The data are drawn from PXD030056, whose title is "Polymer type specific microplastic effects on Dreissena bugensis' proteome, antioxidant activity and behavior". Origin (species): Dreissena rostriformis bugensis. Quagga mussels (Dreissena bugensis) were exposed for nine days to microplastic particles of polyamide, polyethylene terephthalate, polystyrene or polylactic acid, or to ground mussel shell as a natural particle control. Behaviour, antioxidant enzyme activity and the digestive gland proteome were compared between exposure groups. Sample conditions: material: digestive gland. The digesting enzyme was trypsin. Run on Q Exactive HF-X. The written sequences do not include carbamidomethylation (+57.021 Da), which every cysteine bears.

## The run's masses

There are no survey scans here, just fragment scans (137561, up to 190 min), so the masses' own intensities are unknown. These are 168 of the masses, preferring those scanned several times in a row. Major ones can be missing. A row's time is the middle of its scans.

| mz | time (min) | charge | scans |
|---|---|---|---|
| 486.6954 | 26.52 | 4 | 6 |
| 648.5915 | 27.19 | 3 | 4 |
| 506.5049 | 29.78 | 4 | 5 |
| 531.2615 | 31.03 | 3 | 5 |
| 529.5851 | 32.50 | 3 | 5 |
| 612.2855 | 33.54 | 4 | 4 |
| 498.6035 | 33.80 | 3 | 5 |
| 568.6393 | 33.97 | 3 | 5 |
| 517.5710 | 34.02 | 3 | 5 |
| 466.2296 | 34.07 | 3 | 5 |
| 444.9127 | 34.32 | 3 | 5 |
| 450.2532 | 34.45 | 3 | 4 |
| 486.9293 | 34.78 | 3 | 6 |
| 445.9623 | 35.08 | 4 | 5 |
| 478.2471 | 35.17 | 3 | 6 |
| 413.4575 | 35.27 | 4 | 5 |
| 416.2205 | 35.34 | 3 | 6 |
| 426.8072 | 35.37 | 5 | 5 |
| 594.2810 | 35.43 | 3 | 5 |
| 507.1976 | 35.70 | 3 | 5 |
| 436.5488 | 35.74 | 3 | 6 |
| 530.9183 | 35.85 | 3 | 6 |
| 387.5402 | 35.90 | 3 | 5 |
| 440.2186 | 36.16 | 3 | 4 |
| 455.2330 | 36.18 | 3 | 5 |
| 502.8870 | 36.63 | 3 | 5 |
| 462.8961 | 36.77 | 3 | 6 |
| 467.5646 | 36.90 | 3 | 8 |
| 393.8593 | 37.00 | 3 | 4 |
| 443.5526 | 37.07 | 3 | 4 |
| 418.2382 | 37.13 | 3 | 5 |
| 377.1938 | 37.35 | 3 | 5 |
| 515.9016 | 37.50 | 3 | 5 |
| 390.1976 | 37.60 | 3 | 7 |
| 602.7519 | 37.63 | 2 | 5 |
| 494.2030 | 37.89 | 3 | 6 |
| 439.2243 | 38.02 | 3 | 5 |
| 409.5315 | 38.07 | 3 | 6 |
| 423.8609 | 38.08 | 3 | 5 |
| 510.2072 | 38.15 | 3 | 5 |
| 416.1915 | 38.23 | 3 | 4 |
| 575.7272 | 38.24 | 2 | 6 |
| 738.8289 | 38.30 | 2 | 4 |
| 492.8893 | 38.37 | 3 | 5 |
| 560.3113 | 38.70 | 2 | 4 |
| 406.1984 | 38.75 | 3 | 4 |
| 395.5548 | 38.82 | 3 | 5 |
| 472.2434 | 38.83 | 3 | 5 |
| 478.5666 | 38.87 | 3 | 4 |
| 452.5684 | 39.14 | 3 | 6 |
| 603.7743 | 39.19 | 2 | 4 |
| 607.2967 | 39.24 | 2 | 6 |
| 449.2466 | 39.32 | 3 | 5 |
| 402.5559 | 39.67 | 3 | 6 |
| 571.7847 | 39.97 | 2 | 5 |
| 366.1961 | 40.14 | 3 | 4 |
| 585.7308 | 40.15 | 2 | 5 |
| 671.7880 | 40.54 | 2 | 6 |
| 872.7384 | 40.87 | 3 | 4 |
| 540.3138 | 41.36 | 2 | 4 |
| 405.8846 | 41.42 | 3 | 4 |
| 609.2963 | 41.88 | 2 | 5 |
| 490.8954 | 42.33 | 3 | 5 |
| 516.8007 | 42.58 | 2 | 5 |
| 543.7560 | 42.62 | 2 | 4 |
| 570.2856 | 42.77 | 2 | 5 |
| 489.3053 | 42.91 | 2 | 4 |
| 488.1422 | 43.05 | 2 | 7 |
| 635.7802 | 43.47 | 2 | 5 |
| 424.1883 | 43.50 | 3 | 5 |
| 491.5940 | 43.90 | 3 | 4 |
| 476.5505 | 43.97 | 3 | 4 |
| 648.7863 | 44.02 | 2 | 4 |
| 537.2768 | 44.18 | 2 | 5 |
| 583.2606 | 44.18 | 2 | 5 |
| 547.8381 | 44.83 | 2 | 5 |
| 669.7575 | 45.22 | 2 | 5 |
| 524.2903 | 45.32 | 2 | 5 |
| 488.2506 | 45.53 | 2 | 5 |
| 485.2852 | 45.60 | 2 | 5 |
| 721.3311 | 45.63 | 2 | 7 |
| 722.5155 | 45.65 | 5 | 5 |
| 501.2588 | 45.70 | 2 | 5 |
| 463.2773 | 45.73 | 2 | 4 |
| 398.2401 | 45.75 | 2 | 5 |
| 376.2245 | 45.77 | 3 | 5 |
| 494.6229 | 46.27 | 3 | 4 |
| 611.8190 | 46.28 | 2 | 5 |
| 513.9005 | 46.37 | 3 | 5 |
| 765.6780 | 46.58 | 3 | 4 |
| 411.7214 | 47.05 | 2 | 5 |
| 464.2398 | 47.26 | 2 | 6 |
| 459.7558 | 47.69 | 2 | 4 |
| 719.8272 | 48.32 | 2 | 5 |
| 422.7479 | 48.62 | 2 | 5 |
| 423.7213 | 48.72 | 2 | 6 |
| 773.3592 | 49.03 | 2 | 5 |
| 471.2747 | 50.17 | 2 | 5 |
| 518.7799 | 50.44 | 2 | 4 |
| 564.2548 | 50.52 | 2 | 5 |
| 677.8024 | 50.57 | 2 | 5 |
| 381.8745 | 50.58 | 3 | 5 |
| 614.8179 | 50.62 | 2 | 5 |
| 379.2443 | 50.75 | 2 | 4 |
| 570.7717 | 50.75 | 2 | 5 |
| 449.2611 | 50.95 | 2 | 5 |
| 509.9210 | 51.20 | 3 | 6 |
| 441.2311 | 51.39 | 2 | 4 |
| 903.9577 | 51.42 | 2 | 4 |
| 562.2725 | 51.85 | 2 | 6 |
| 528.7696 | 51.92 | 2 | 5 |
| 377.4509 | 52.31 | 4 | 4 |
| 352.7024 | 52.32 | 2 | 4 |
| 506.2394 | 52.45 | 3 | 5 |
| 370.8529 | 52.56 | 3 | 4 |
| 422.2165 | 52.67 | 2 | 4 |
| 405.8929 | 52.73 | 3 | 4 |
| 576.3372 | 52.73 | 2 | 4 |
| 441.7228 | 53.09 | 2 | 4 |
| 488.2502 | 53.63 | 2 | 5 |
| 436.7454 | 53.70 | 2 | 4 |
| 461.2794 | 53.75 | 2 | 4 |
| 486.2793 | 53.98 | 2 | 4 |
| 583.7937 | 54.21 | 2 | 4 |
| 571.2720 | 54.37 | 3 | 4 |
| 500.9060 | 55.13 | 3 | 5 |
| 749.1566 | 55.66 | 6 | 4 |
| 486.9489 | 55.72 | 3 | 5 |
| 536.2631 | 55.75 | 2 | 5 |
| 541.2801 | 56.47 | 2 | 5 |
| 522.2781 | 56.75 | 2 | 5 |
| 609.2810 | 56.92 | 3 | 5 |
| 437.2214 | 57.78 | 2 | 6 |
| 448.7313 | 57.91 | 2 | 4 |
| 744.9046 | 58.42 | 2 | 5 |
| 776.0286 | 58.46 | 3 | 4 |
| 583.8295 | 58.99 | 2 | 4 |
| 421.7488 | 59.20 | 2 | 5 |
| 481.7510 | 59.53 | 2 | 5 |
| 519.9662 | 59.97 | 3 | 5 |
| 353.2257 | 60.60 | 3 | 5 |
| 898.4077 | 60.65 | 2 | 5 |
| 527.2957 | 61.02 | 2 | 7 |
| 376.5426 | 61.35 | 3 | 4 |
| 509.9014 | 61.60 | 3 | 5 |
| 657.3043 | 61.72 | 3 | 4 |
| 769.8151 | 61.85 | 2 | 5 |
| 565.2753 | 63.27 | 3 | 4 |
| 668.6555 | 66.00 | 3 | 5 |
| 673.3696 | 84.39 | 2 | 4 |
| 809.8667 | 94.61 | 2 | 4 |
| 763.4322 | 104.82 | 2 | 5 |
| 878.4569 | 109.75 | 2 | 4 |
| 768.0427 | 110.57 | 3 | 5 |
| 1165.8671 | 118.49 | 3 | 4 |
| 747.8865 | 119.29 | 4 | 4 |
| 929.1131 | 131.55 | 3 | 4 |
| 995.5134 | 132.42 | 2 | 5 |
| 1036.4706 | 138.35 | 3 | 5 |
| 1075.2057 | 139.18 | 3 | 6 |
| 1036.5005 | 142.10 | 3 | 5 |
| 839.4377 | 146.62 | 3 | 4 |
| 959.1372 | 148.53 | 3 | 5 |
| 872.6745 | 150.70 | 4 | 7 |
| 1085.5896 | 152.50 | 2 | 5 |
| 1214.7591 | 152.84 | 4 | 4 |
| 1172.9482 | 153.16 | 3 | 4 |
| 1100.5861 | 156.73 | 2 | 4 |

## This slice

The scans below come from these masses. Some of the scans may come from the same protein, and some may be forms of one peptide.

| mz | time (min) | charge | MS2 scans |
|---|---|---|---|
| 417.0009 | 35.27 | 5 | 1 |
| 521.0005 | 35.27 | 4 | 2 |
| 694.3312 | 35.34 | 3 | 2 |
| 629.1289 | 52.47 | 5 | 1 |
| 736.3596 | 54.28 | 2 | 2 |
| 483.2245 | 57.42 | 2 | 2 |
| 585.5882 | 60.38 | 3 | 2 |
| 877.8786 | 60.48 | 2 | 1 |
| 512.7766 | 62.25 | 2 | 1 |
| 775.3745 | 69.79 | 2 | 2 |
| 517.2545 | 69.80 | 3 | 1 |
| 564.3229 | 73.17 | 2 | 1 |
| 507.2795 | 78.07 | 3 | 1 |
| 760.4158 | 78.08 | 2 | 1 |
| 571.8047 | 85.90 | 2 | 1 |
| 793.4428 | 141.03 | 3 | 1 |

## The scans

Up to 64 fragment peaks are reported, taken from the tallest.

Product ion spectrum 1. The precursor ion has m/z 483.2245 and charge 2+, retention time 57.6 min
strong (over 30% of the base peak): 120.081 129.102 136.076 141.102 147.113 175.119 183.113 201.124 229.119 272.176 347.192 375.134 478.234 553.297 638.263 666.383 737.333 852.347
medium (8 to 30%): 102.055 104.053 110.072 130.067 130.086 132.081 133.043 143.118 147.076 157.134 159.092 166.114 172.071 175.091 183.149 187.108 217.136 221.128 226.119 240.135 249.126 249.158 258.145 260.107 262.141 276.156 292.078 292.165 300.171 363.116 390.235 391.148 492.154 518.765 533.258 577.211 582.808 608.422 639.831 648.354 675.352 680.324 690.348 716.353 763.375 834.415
Assigned peaks:
y1	147.11
y2	276.16
y3	347.19
y4	478.23
y5	638.26
y6	737.33
b2	229.12
y1-H2O	129.10
y1-NH3	130.09
y2-H2O	258.15
a2	201.12
internal-CMA	363.12
internal-DVC	375.13
internal-VCM	391.15
immonium E	102.06
immonium M	104.05
immonium C(cam)	133.04
Proposed sequence: LDVCMAEK (confidence 99%)
Protein: NADH dehydrogenase [ubiquinone] 1 alpha subcomplex subunit 8 (DPMN_075601, A0A9D4BLN6, Dreissena polymorpha)

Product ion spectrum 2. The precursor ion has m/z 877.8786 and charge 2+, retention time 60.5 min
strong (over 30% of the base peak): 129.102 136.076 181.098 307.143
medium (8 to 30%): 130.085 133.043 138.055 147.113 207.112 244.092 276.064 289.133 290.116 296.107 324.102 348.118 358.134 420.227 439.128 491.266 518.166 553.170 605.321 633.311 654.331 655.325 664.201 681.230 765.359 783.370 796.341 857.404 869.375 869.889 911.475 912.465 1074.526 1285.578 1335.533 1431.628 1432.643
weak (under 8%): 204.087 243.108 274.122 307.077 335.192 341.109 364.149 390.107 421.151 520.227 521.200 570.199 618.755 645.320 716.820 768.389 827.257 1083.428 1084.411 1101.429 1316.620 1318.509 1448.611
Assigned peaks:
y1	147.11
y2	307.14
y3	420.23
y4	491.27
y5	654.33
y6	783.37
y8	1074.53
y10	1316.62
y12++	796.34
b2	324.10
b3	439.13
b4	553.17
b5	681.23
b8	1101.43
b10	1335.53
b11	1448.61
y1-H2O	129.10
y1-NH3	130.09
y2-H2O	289.13
y2-NH3	290.12
y6-H2O	765.36
b5-NH3	664.20
b8-H2O	1083.43
b8-NH3	1084.41
b10-NH3	1318.51
a2	296.11
internal-NQ	243.11
internal-LC	274.12
internal-CD	276.06
internal-DNQ	358.13
internal-EYA	364.15
internal-CDN	390.11
internal-CDNQ	518.17
internal-DNQY	521.20
immonium C(cam)	133.04
immonium Y	136.08
Proposed sequence: YCDNQYKEYALCK (confidence 99%)
Protein: NADH dehydrogenase [ubiquinone] 1 alpha subcomplex subunit 8 (DPMN_075601, A0A9D4BLN6, Dreissena polymorpha)

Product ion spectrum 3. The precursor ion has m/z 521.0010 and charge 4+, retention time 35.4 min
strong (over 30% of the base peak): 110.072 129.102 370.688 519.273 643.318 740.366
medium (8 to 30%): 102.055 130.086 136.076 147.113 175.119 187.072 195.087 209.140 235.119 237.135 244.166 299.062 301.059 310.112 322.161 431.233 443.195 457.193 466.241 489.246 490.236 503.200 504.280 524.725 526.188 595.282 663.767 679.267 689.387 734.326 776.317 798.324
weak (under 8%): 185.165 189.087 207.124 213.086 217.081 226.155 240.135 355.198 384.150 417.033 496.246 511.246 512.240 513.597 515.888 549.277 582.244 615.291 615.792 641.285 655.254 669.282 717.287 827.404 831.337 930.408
Assigned peaks:
y1	175.12
y4	504.28
y6	689.39
y13+++	519.27
b2	217.08
b5	526.19
y11-NH3++	643.32
y14-NH3++	827.40
a2	189.09
internal-HGD	310.11
internal-DPRP	466.24
internal-PRPC	511.25
immonium E	102.06
immonium H	110.07
Proposed sequence: SEHGDPRPCLNEGKEVTR (confidence 90%)
Protein: NADH dehydrogenase [ubiquinone] 1 alpha subcomplex subunit 8 (DPMN_075601, A0A9D4BLN6, Dreissena polymorpha)

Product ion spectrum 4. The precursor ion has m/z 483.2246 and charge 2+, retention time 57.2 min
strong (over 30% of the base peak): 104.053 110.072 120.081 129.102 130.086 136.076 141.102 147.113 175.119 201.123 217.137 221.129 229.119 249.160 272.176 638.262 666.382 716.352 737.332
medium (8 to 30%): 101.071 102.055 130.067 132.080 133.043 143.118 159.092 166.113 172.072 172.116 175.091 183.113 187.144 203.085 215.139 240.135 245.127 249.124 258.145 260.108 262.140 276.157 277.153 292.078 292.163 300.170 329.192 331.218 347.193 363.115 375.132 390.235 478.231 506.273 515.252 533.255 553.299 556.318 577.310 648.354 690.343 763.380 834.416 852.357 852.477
Same precursor as scan 1 and at about the same time. Recurring here: that scan's b2, y1, y2, y3, y4, y5 and y6.
Assigned peaks:
y1	147.11
y2	276.16
y3	347.19
y4	478.23
y5	638.26
y6	737.33
y7	852.36
b2	229.12
y1-H2O	129.10
y1-NH3	130.09
y2-H2O	258.15
a2	201.12
internal-CMA	363.12
internal-DVC	375.13
immonium E	102.06
immonium M	104.05
immonium C(cam)	133.04
Proposed sequence: LDVCMAEK (confidence 99%)
Protein: NADH dehydrogenase [ubiquinone] 1 alpha subcomplex subunit 8 (DPMN_075601, A0A9D4BLN6, Dreissena polymorpha)

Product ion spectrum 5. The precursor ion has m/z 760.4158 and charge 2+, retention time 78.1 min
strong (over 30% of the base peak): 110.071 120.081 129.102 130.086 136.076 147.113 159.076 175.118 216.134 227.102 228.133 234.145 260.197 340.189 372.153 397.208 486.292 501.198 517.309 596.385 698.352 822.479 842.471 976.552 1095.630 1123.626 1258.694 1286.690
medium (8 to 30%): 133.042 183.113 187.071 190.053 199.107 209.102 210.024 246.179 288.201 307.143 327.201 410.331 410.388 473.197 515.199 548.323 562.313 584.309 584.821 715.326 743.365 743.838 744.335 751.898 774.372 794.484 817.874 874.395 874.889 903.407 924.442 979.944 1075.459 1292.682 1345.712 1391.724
Assigned peaks:
y1	147.11
y2	234.15
y3	397.21
y6	698.35
y8	924.44
y11	1292.68
b2	228.13
b3	327.20
b5	596.39
b7	822.48
b9	976.55
b10	1123.63
b10++	562.31
b11	1286.69
y1-H2O	129.10
y1-NH3	130.09
y2-H2O	216.13
a7	794.48
a10	1095.63
a11	1258.69
p-NH3++	751.90
internal-PE-CO	199.11
internal-PE	227.10
immonium F	120.08
immonium Y	136.08
Proposed sequence: LNVLRPEPGFYSK (confidence 99%)
Protein: NADH dehydrogenase [ubiquinone] 1 alpha subcomplex subunit 8 (DPMN_075601, A0A9D4BLN6, Dreissena polymorpha)

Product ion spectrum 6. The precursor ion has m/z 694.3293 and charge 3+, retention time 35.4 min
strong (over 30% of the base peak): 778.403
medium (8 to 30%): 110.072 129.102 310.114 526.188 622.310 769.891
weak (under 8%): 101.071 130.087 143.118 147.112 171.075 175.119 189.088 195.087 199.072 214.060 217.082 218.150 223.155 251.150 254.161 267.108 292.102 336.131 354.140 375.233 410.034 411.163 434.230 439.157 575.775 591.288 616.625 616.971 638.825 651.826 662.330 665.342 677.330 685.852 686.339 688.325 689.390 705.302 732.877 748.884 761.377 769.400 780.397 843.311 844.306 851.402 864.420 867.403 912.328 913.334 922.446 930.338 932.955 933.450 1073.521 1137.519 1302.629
The same neutral mass as scan 3, at another charge and at about the same time. The peaks in common include that scan's b2, b5, y1 and y6.
Assigned peaks:
y1	175.12
y3	375.23
y6	689.39
y11++	651.83
y13++	778.40
y15++	864.42
y16++	932.96
y16+++	622.31
b2	217.08
b3	354.14
b4	411.16
b5	526.19
y13-H2O++	769.40
y13-NH3++	769.89
b2-H2O	199.07
b3-H2O	336.13
a2	189.09
p-H2O+++	688.33
internal-HG	195.09
internal-PR	254.16
internal-EH	267.11
internal-HGD	310.11
internal-EHGD	439.16
immonium H	110.07
y16++ isotope	933.45
Proposed sequence: SEHGDPRPCLNEGKEVTR (confidence 90%)
Protein: NADH dehydrogenase [ubiquinone] 1 alpha subcomplex subunit 8 (DPMN_075601, A0A9D4BLN6, Dreissena polymorpha)

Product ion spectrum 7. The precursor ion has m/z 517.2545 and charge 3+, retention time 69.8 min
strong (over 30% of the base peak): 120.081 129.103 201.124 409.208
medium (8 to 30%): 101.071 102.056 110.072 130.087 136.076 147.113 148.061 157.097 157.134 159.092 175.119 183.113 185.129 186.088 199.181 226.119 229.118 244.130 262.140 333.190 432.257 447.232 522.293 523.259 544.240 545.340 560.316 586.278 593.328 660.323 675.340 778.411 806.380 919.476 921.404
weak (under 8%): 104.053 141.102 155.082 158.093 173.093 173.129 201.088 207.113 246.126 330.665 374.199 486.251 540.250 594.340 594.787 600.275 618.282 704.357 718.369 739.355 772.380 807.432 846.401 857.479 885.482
Assigned peaks:
y1	147.11
y2	262.14
y3	409.21
y4	522.29
y5	593.33
y7	778.41
b2	229.12
b5	586.28
y1-H2O	129.10
y1-NH3	130.09
y2-H2O	244.13
y6-NH3	704.36
a2	201.12
immonium Q	101.07
immonium F	120.08
Proposed sequence: DLDKNADGQALFDK (confidence 99%)
Protein: FERM domain-containing protein (DPMN_091494, A0A9D4L267, Dreissena polymorpha)

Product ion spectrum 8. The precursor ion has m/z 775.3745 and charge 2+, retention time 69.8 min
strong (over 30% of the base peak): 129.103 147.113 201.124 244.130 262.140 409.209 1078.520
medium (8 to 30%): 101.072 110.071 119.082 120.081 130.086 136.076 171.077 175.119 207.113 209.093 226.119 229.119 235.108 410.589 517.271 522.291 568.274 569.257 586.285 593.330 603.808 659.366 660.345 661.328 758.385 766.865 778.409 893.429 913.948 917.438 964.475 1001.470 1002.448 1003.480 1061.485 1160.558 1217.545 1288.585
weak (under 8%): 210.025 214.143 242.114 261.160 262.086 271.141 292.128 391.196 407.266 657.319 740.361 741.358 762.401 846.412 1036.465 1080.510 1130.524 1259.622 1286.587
The same neutral mass as scan 7, in a different charge state and at about the same time. Recurring here: scan 7's b2, b5, y1, y2, y3, y4, y5 and y7.
Assigned peaks:
y1	147.11
y2	262.14
y3	409.21
y4	522.29
y5	593.33
y7	778.41
y8	893.43
y9	964.48
y10	1078.52
y11++	603.81
y12++	661.33
b2	229.12
b5	586.29
b6	657.32
y1-H2O	129.10
y1-NH3	130.09
y2-H2O	244.13
y3-H2O	391.20
y10-NH3	1061.49
b5-H2O	568.27
b5-NH3	569.26
a2	201.12
p-NH3++	766.87
internal-LF	261.16
immonium Q	101.07
immonium F	120.08
Proposed sequence: DLDKNADGQALFDK (confidence 99%)
Protein: FERM domain-containing protein (DPMN_091494, A0A9D4L267, Dreissena polymorpha)

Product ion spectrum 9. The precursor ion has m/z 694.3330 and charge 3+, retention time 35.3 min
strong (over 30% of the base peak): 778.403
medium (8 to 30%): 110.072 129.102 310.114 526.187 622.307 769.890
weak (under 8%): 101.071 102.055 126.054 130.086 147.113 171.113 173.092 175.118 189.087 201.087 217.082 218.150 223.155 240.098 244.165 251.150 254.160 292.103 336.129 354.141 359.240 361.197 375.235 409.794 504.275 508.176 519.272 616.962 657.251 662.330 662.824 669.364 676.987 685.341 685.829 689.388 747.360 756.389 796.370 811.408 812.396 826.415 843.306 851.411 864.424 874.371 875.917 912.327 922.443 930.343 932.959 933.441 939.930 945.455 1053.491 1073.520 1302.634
Same neutral mass as scan 3, in a different charge state and at about the same time. Shared peaks include scan 3's b2, b5, y1, y4 and y6.
Assigned peaks:
y1	175.12
y3	375.24
y4	504.28
y6	689.39
y11	1302.63
y13++	778.40
y15++	864.42
y16++	932.96
y16+++	622.31
b2	217.08
b3	354.14
b5	526.19
y13-NH3++	769.89
b3-H2O	336.13
b5-H2O	508.18
a2	189.09
internal-PR	254.16
internal-HGD	310.11
immonium E	102.06
immonium H	110.07
Proposed sequence: SEHGDPRPCLNEGKEVTR (confidence 90%)
Protein: NADH dehydrogenase [ubiquinone] 1 alpha subcomplex subunit 8 (DPMN_075601, A0A9D4BLN6, Dreissena polymorpha)

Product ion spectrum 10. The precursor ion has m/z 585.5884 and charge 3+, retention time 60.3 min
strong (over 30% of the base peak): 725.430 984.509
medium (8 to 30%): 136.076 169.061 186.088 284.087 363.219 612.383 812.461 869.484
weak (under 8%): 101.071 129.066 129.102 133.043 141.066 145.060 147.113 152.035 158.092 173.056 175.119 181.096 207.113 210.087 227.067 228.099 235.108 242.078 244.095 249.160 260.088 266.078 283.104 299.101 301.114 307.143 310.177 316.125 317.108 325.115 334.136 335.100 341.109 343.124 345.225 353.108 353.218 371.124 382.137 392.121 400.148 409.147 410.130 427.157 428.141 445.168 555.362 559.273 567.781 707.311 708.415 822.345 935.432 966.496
Assigned peaks:
y1	147.11
y2	307.14
y1-H2O	129.10
immonium Q	101.07
immonium C(cam)	133.04
immonium Y	136.08
Proposed sequence: YCDNQYKEYALCK (confidence 60%)
Protein: NADH dehydrogenase [ubiquinone] 1 alpha subcomplex subunit 8 (DPMN_075601, A0A9D4BLN6, Dreissena polymorpha), if the peptide is right

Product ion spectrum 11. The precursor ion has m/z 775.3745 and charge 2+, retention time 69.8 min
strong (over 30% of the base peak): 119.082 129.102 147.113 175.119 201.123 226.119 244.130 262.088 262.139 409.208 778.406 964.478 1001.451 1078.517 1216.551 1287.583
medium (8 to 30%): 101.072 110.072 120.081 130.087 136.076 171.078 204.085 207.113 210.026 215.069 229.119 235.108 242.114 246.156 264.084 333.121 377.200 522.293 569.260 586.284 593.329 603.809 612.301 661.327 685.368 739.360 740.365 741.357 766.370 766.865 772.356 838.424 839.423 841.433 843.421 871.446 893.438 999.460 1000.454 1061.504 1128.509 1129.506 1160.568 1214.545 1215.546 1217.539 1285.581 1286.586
Same precursor as scan 8 and at about the same time. Shared peaks include scan 8's y4, y5, y7, y8, y9, y10, y11++ and y12++.
Assigned peaks:
y1	147.11
y2	262.14
y3	409.21
y4	522.29
y5	593.33
y7	778.41
y8	893.44
y9	964.48
y10	1078.52
y11++	603.81
y12++	661.33
b2	229.12
b5	586.28
y1-H2O	129.10
y1-NH3	130.09
y2-H2O	244.13
b5-NH3	569.26
a2	201.12
p-H2O++	766.37
p-NH3++	766.87
immonium Q	101.07
immonium F	120.08
Proposed sequence: DLDKNADGQALFDK (confidence 99%)
Protein: FERM domain-containing protein (DPMN_091494, A0A9D4L267, Dreissena polymorpha)

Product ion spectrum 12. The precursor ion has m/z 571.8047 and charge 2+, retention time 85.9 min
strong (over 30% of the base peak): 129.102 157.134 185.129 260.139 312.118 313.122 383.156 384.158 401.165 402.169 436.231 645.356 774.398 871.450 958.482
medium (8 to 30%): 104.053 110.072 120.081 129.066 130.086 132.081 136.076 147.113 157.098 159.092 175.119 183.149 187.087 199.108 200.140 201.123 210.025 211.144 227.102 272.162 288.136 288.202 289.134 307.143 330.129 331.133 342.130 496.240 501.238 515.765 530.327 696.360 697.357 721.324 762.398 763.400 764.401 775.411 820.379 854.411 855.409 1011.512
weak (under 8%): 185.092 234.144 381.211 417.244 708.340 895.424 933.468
Assigned peaks:
y1	175.12
y2	288.20
y3	417.24
y4	530.33
y5	645.36
y6	774.40
y7	871.45
y7++	436.23
y8	958.48
b2	185.13
b3	272.16
b8	855.41
a2	157.13
internal-PED	342.13
Proposed sequence: ALSPEDIELR (confidence 99%)
Protein: ADP-dependent glucokinase (DPMN_107183, A0A9D4QKS8, Dreissena polymorpha)

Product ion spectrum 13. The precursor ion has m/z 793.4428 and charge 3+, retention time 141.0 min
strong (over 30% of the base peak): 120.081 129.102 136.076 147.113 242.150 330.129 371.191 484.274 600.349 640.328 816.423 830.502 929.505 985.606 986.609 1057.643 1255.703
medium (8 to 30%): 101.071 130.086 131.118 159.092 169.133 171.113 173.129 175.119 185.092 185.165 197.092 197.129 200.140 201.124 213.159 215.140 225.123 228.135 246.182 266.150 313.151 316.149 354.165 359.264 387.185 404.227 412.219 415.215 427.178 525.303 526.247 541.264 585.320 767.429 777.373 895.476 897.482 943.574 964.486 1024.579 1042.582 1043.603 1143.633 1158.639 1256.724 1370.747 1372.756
Assigned peaks:
y1	147.11
y2	246.18
y3	359.26
y8	830.50
y9	943.57
y10	1057.64
y12	1255.70
y13	1370.75
b2	242.15
b3	371.19
b4	484.27
b7	767.43
b8	895.48
y1-H2O	129.10
y1-NH3	130.09
b2-NH3	225.12
b3-NH3	354.17
internal-PTN	313.15
internal-SEV	316.15
internal-IGSE	387.19
internal-PSVQ	412.22
internal-SEVV	415.22
internal-PSVQL	525.30
internal-PSVQLD	640.33
immonium Q	101.07
Proposed sequence: LQELPSVQLDPTNIGSEVVIVK (confidence 99%)
Protein: SPRY domain-containing protein 7 (DPMN_141200, A0A9D4G8Y8, Dreissena polymorpha)

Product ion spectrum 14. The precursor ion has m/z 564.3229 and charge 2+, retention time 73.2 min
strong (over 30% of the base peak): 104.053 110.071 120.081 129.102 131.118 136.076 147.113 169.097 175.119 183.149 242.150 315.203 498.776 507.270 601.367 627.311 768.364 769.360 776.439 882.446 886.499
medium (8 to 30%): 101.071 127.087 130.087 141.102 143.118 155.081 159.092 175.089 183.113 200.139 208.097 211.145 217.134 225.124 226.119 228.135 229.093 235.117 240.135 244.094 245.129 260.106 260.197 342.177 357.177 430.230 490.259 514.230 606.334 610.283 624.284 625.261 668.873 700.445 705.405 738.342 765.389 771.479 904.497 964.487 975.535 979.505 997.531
Assigned peaks:
y1	147.11
y2	260.20
y5	601.37
y7	771.48
y8	886.50
b2	242.15
b3	357.18
y1-H2O	129.10
y1-NH3	130.09
y9-NH3	997.53
y9-H2O++	498.78
b2-NH3	225.12
b7-NH3	738.34
internal-NNL	342.18
immonium Q	101.07
Proposed sequence: IQDAVNNLIK (confidence 75%)

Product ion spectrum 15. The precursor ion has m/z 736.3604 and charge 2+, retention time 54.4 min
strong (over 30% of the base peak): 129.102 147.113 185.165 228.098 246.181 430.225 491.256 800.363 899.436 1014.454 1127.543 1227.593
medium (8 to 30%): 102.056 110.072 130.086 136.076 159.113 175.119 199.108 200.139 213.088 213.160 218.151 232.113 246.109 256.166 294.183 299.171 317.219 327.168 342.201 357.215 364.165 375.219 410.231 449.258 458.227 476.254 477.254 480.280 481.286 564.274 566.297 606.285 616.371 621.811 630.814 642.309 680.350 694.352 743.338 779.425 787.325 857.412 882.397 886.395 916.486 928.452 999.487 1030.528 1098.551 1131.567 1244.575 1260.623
Assigned peaks:
y1	175.12
y5	491.26
y6	606.29
y7	743.34
y8	800.36
y9	899.44
y10	1014.45
y11	1127.54
y11++	564.27
b3	246.11
y9-NH3	882.40
b3-H2O	228.10
b4-H2O	327.17
immonium H	110.07
Proposed sequence: ASSVLDVGHDAASSR (confidence 99%)
Protein: Uncharacterized protein (DPMN_114991, A0A9D4KM11, Dreissena polymorpha)

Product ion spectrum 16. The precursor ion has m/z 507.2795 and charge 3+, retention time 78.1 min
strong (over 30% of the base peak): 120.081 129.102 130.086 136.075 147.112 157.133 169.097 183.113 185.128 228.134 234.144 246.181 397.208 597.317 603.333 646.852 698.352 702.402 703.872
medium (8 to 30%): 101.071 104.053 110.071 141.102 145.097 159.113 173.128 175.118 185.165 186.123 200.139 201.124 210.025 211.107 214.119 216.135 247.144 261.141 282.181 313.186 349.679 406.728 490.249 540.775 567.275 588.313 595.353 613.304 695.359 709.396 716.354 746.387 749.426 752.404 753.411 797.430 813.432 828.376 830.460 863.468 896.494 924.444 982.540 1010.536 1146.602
Same neutral mass as scan 5, in a different charge state and at about the same time. Shared peaks include scan 5's b2, y1, y2, y3, y6 and y8.
Assigned peaks:
y1	147.11
y2	234.14
y3	397.21
y6	698.35
y6++	349.68
y8	924.44
y9++	540.78
y10++	597.32
y11++	646.85
y12++	703.87
b2	228.13
y1-H2O	129.10
y1-NH3	130.09
y2-H2O	216.14
y10-H2O++	588.31
y12-NH3++	695.36
b2-NH3	211.11
a2	200.14
internal-NV-CO	186.12
internal-NV	214.12
immonium F	120.08
immonium Y	136.08
Proposed sequence: LNVLRPEPGFYSK (confidence 99%)
Protein: NADH dehydrogenase [ubiquinone] 1 alpha subcomplex subunit 8 (DPMN_075601, A0A9D4BLN6, Dreissena polymorpha)
Likely co-fragmented peptide: ALQVLEDVK, charge 2, m/z 507.80; its peaks: b2 185.13, y2 246.18, b3 313.19, y4 490.25, y5 603.33, y6 702.40, y7 830.46

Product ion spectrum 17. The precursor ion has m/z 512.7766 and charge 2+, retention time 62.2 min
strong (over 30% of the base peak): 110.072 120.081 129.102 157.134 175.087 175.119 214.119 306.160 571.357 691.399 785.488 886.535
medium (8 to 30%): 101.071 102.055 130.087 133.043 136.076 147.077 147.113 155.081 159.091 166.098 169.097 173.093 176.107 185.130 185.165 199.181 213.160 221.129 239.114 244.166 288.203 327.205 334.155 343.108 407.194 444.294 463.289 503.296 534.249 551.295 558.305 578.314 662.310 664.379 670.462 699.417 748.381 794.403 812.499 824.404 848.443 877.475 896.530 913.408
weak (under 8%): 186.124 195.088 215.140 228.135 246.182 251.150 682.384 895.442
Assigned peaks:
y1	147.11
y4	463.29
y5	578.31
y6	691.40
y7	877.48
b2	334.16
y1-H2O	129.10
y1-NH3	130.09
a2	306.16
immonium F	120.08
immonium W	159.09
Proposed sequence: FWLDSTKK (confidence 90%)
Protein: FERM domain-containing protein (DPMN_091494, A0A9D4L267, Dreissena polymorpha)

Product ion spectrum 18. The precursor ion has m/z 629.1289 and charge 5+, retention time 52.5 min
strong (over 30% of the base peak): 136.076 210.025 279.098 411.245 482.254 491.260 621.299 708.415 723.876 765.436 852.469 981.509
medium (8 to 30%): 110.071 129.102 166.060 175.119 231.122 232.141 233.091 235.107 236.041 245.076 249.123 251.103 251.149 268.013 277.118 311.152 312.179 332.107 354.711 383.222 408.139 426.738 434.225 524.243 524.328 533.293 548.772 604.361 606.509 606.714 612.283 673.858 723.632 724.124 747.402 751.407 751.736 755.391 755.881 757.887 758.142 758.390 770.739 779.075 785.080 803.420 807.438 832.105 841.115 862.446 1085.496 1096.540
Assigned peaks:
y1	175.12
y2	232.14
y4	524.24
y5	621.30
y5++	311.15
y26^5	606.51
b2	251.15
b8++	482.25
b19+++	751.41
b20+++	785.08
b22+++	841.12
internal-DTD	332.11
immonium H	110.07
immonium Y	136.08
y26^5 isotope	606.71
b19+++ isotope	751.74
Proposed sequence: IHDTDRPKPVREPSRPQLETPAPYEGR (confidence 90%)
Protein: NADH dehydrogenase [ubiquinone] 1 alpha subcomplex subunit 8 (DPMN_075601, A0A9D4BLN6, Dreissena polymorpha)

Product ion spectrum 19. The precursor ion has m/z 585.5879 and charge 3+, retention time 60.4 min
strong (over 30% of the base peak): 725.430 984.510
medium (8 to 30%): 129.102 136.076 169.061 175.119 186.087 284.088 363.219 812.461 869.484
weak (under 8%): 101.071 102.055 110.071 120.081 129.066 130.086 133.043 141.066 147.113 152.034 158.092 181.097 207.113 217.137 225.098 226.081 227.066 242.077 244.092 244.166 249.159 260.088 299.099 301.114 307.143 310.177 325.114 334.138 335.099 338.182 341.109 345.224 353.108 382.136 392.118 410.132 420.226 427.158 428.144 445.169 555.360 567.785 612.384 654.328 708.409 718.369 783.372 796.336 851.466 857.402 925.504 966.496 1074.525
The same neutral mass as scan 2, in a different charge state and at about the same time. Shared peaks include scan 2's y1, y2, y3, y5, y6, y8 and y12++.
Assigned peaks:
y1	147.11
y2	307.14
y3	420.23
y5	654.33
y6	783.37
y8	1074.53
y12++	796.34
y1-H2O	129.10
y1-NH3	130.09
immonium Q	101.07
immonium E	102.06
immonium C(cam)	133.04
immonium Y	136.08
Proposed sequence: YCDNQYKEYALCK (confidence 90%)
Protein: NADH dehydrogenase [ubiquinone] 1 alpha subcomplex subunit 8 (DPMN_075601, A0A9D4BLN6, Dreissena polymorpha)

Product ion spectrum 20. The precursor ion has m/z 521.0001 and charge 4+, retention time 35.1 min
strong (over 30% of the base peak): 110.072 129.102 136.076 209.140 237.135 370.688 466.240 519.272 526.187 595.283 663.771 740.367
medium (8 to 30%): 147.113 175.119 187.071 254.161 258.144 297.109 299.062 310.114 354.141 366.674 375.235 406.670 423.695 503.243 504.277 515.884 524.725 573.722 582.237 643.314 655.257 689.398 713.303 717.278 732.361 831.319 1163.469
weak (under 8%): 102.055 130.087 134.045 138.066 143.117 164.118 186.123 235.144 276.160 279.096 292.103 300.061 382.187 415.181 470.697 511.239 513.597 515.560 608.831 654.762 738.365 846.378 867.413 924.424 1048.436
The same precursor as scan 3 and at about the same time. Shared peaks include that scan's b5, y1, y4, y6 and y13+++.
Assigned peaks:
y1	175.12
y3	375.24
y4	504.28
y6	689.40
y13+++	519.27
b3	354.14
b5	526.19
y11-NH3++	643.31
internal-HGD	310.11
internal-DPRP	466.24
immonium E	102.06
immonium H	110.07
Proposed sequence: SEHGDPRPCLNEGKEVTR (confidence 90%)
Protein: NADH dehydrogenase [ubiquinone] 1 alpha subcomplex subunit 8 (DPMN_075601, A0A9D4BLN6, Dreissena polymorpha)

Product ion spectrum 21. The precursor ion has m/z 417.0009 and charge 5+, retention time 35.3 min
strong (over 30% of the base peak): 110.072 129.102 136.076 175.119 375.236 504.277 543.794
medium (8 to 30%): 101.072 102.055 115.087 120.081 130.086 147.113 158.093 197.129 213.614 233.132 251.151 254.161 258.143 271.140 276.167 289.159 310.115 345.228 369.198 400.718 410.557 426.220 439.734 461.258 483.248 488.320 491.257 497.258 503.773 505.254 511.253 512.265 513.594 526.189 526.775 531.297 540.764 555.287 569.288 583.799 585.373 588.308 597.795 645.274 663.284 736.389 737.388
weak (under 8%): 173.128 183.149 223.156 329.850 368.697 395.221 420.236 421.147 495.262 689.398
The same neutral mass as scan 6, in a different charge state and at about the same time. Shared peaks include scan 6's b5, y1, y3 and y6.
Assigned peaks:
y1	175.12
y2	276.17
y3	375.24
y4	504.28
y6	689.40
b5	526.19
y1-NH3	158.09
y7-H2O++	400.72
internal-HGD	310.12
immonium E	102.06
immonium H	110.07
Proposed sequence: SEHGDPRPCLNEGKEVTR (confidence 90%)
Protein: NADH dehydrogenase [ubiquinone] 1 alpha subcomplex subunit 8 (DPMN_075601, A0A9D4BLN6, Dreissena polymorpha)

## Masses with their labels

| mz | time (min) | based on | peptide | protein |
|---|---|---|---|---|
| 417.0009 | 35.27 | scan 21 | SEHGDPRPCLNEGKEVTR | NADH dehydrogenase [ubiquinone] 1 alpha subcomplex subunit 8 (A0A9D4BLN6) |
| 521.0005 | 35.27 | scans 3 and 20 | SEHGDPRPCLNEGKEVTR | NADH dehydrogenase [ubiquinone] 1 alpha subcomplex subunit 8 (A0A9D4BLN6) |
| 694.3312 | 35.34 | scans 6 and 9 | SEHGDPRPCLNEGKEVTR | NADH dehydrogenase [ubiquinone] 1 alpha subcomplex subunit 8 (A0A9D4BLN6) |
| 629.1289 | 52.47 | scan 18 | IHDTDRPKPVREPSRPQLETPAPYEGR | NADH dehydrogenase [ubiquinone] 1 alpha subcomplex subunit 8 (A0A9D4BLN6) |
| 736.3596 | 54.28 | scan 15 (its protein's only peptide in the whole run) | ASSVLDVGHDAASSR | Uncharacterized protein (A0A9D4KM11) (rests on one peptide) |
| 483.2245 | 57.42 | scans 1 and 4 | LDVCMAEK | NADH dehydrogenase [ubiquinone] 1 alpha subcomplex subunit 8 (A0A9D4BLN6) |
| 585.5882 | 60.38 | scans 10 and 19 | YCDNQYKEYALCK | NADH dehydrogenase [ubiquinone] 1 alpha subcomplex subunit 8 (A0A9D4BLN6) |
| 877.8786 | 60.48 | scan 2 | YCDNQYKEYALCK | NADH dehydrogenase [ubiquinone] 1 alpha subcomplex subunit 8 (A0A9D4BLN6) |
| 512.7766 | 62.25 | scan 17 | FWLDSTKK | FERM domain-containing protein (A0A9D4L267) |
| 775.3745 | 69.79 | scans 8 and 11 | DLDKNADGQALFDK | FERM domain-containing protein (A0A9D4L267) |
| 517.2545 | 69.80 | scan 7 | DLDKNADGQALFDK | FERM domain-containing protein (A0A9D4L267) |
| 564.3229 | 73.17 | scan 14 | IQDAVNNLIK (uncertain) | - |
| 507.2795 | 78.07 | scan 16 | LNVLRPEPGFYSK | NADH dehydrogenase [ubiquinone] 1 alpha subcomplex subunit 8 (A0A9D4BLN6) |
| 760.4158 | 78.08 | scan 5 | LNVLRPEPGFYSK | NADH dehydrogenase [ubiquinone] 1 alpha subcomplex subunit 8 (A0A9D4BLN6) |
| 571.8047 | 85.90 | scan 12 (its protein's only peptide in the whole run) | ALSPEDIELR | ADP-dependent glucokinase (A0A9D4QKS8) (rests on one peptide) |
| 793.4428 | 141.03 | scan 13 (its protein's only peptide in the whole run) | LQELPSVQLDPTNIGSEVVIVK | SPRY domain-containing protein 7 (A0A9D4G8Y8) (rests on one peptide) |

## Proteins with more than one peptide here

- Scans 1, 2, 3, 4, 5, 6, 9, 16, 18, 19, 20 and 21: 5 peptides of NADH dehydrogenase [ubiquinone] 1 alpha subcomplex subunit 8 (DPMN_075601, A0A9D4BLN6, Dreissena polymorpha). These scans cover residues 36-66, 108-128 and 131-157 of its 169 residues. Scan 10 may belong here too.
- Scans 7, 8, 11 and 17: 2 peptides of FERM domain-containing protein (DPMN_091494, A0A9D4L267, Dreissena polymorpha). These scans cover residues 96-109 and 134-141 of its 147 residues.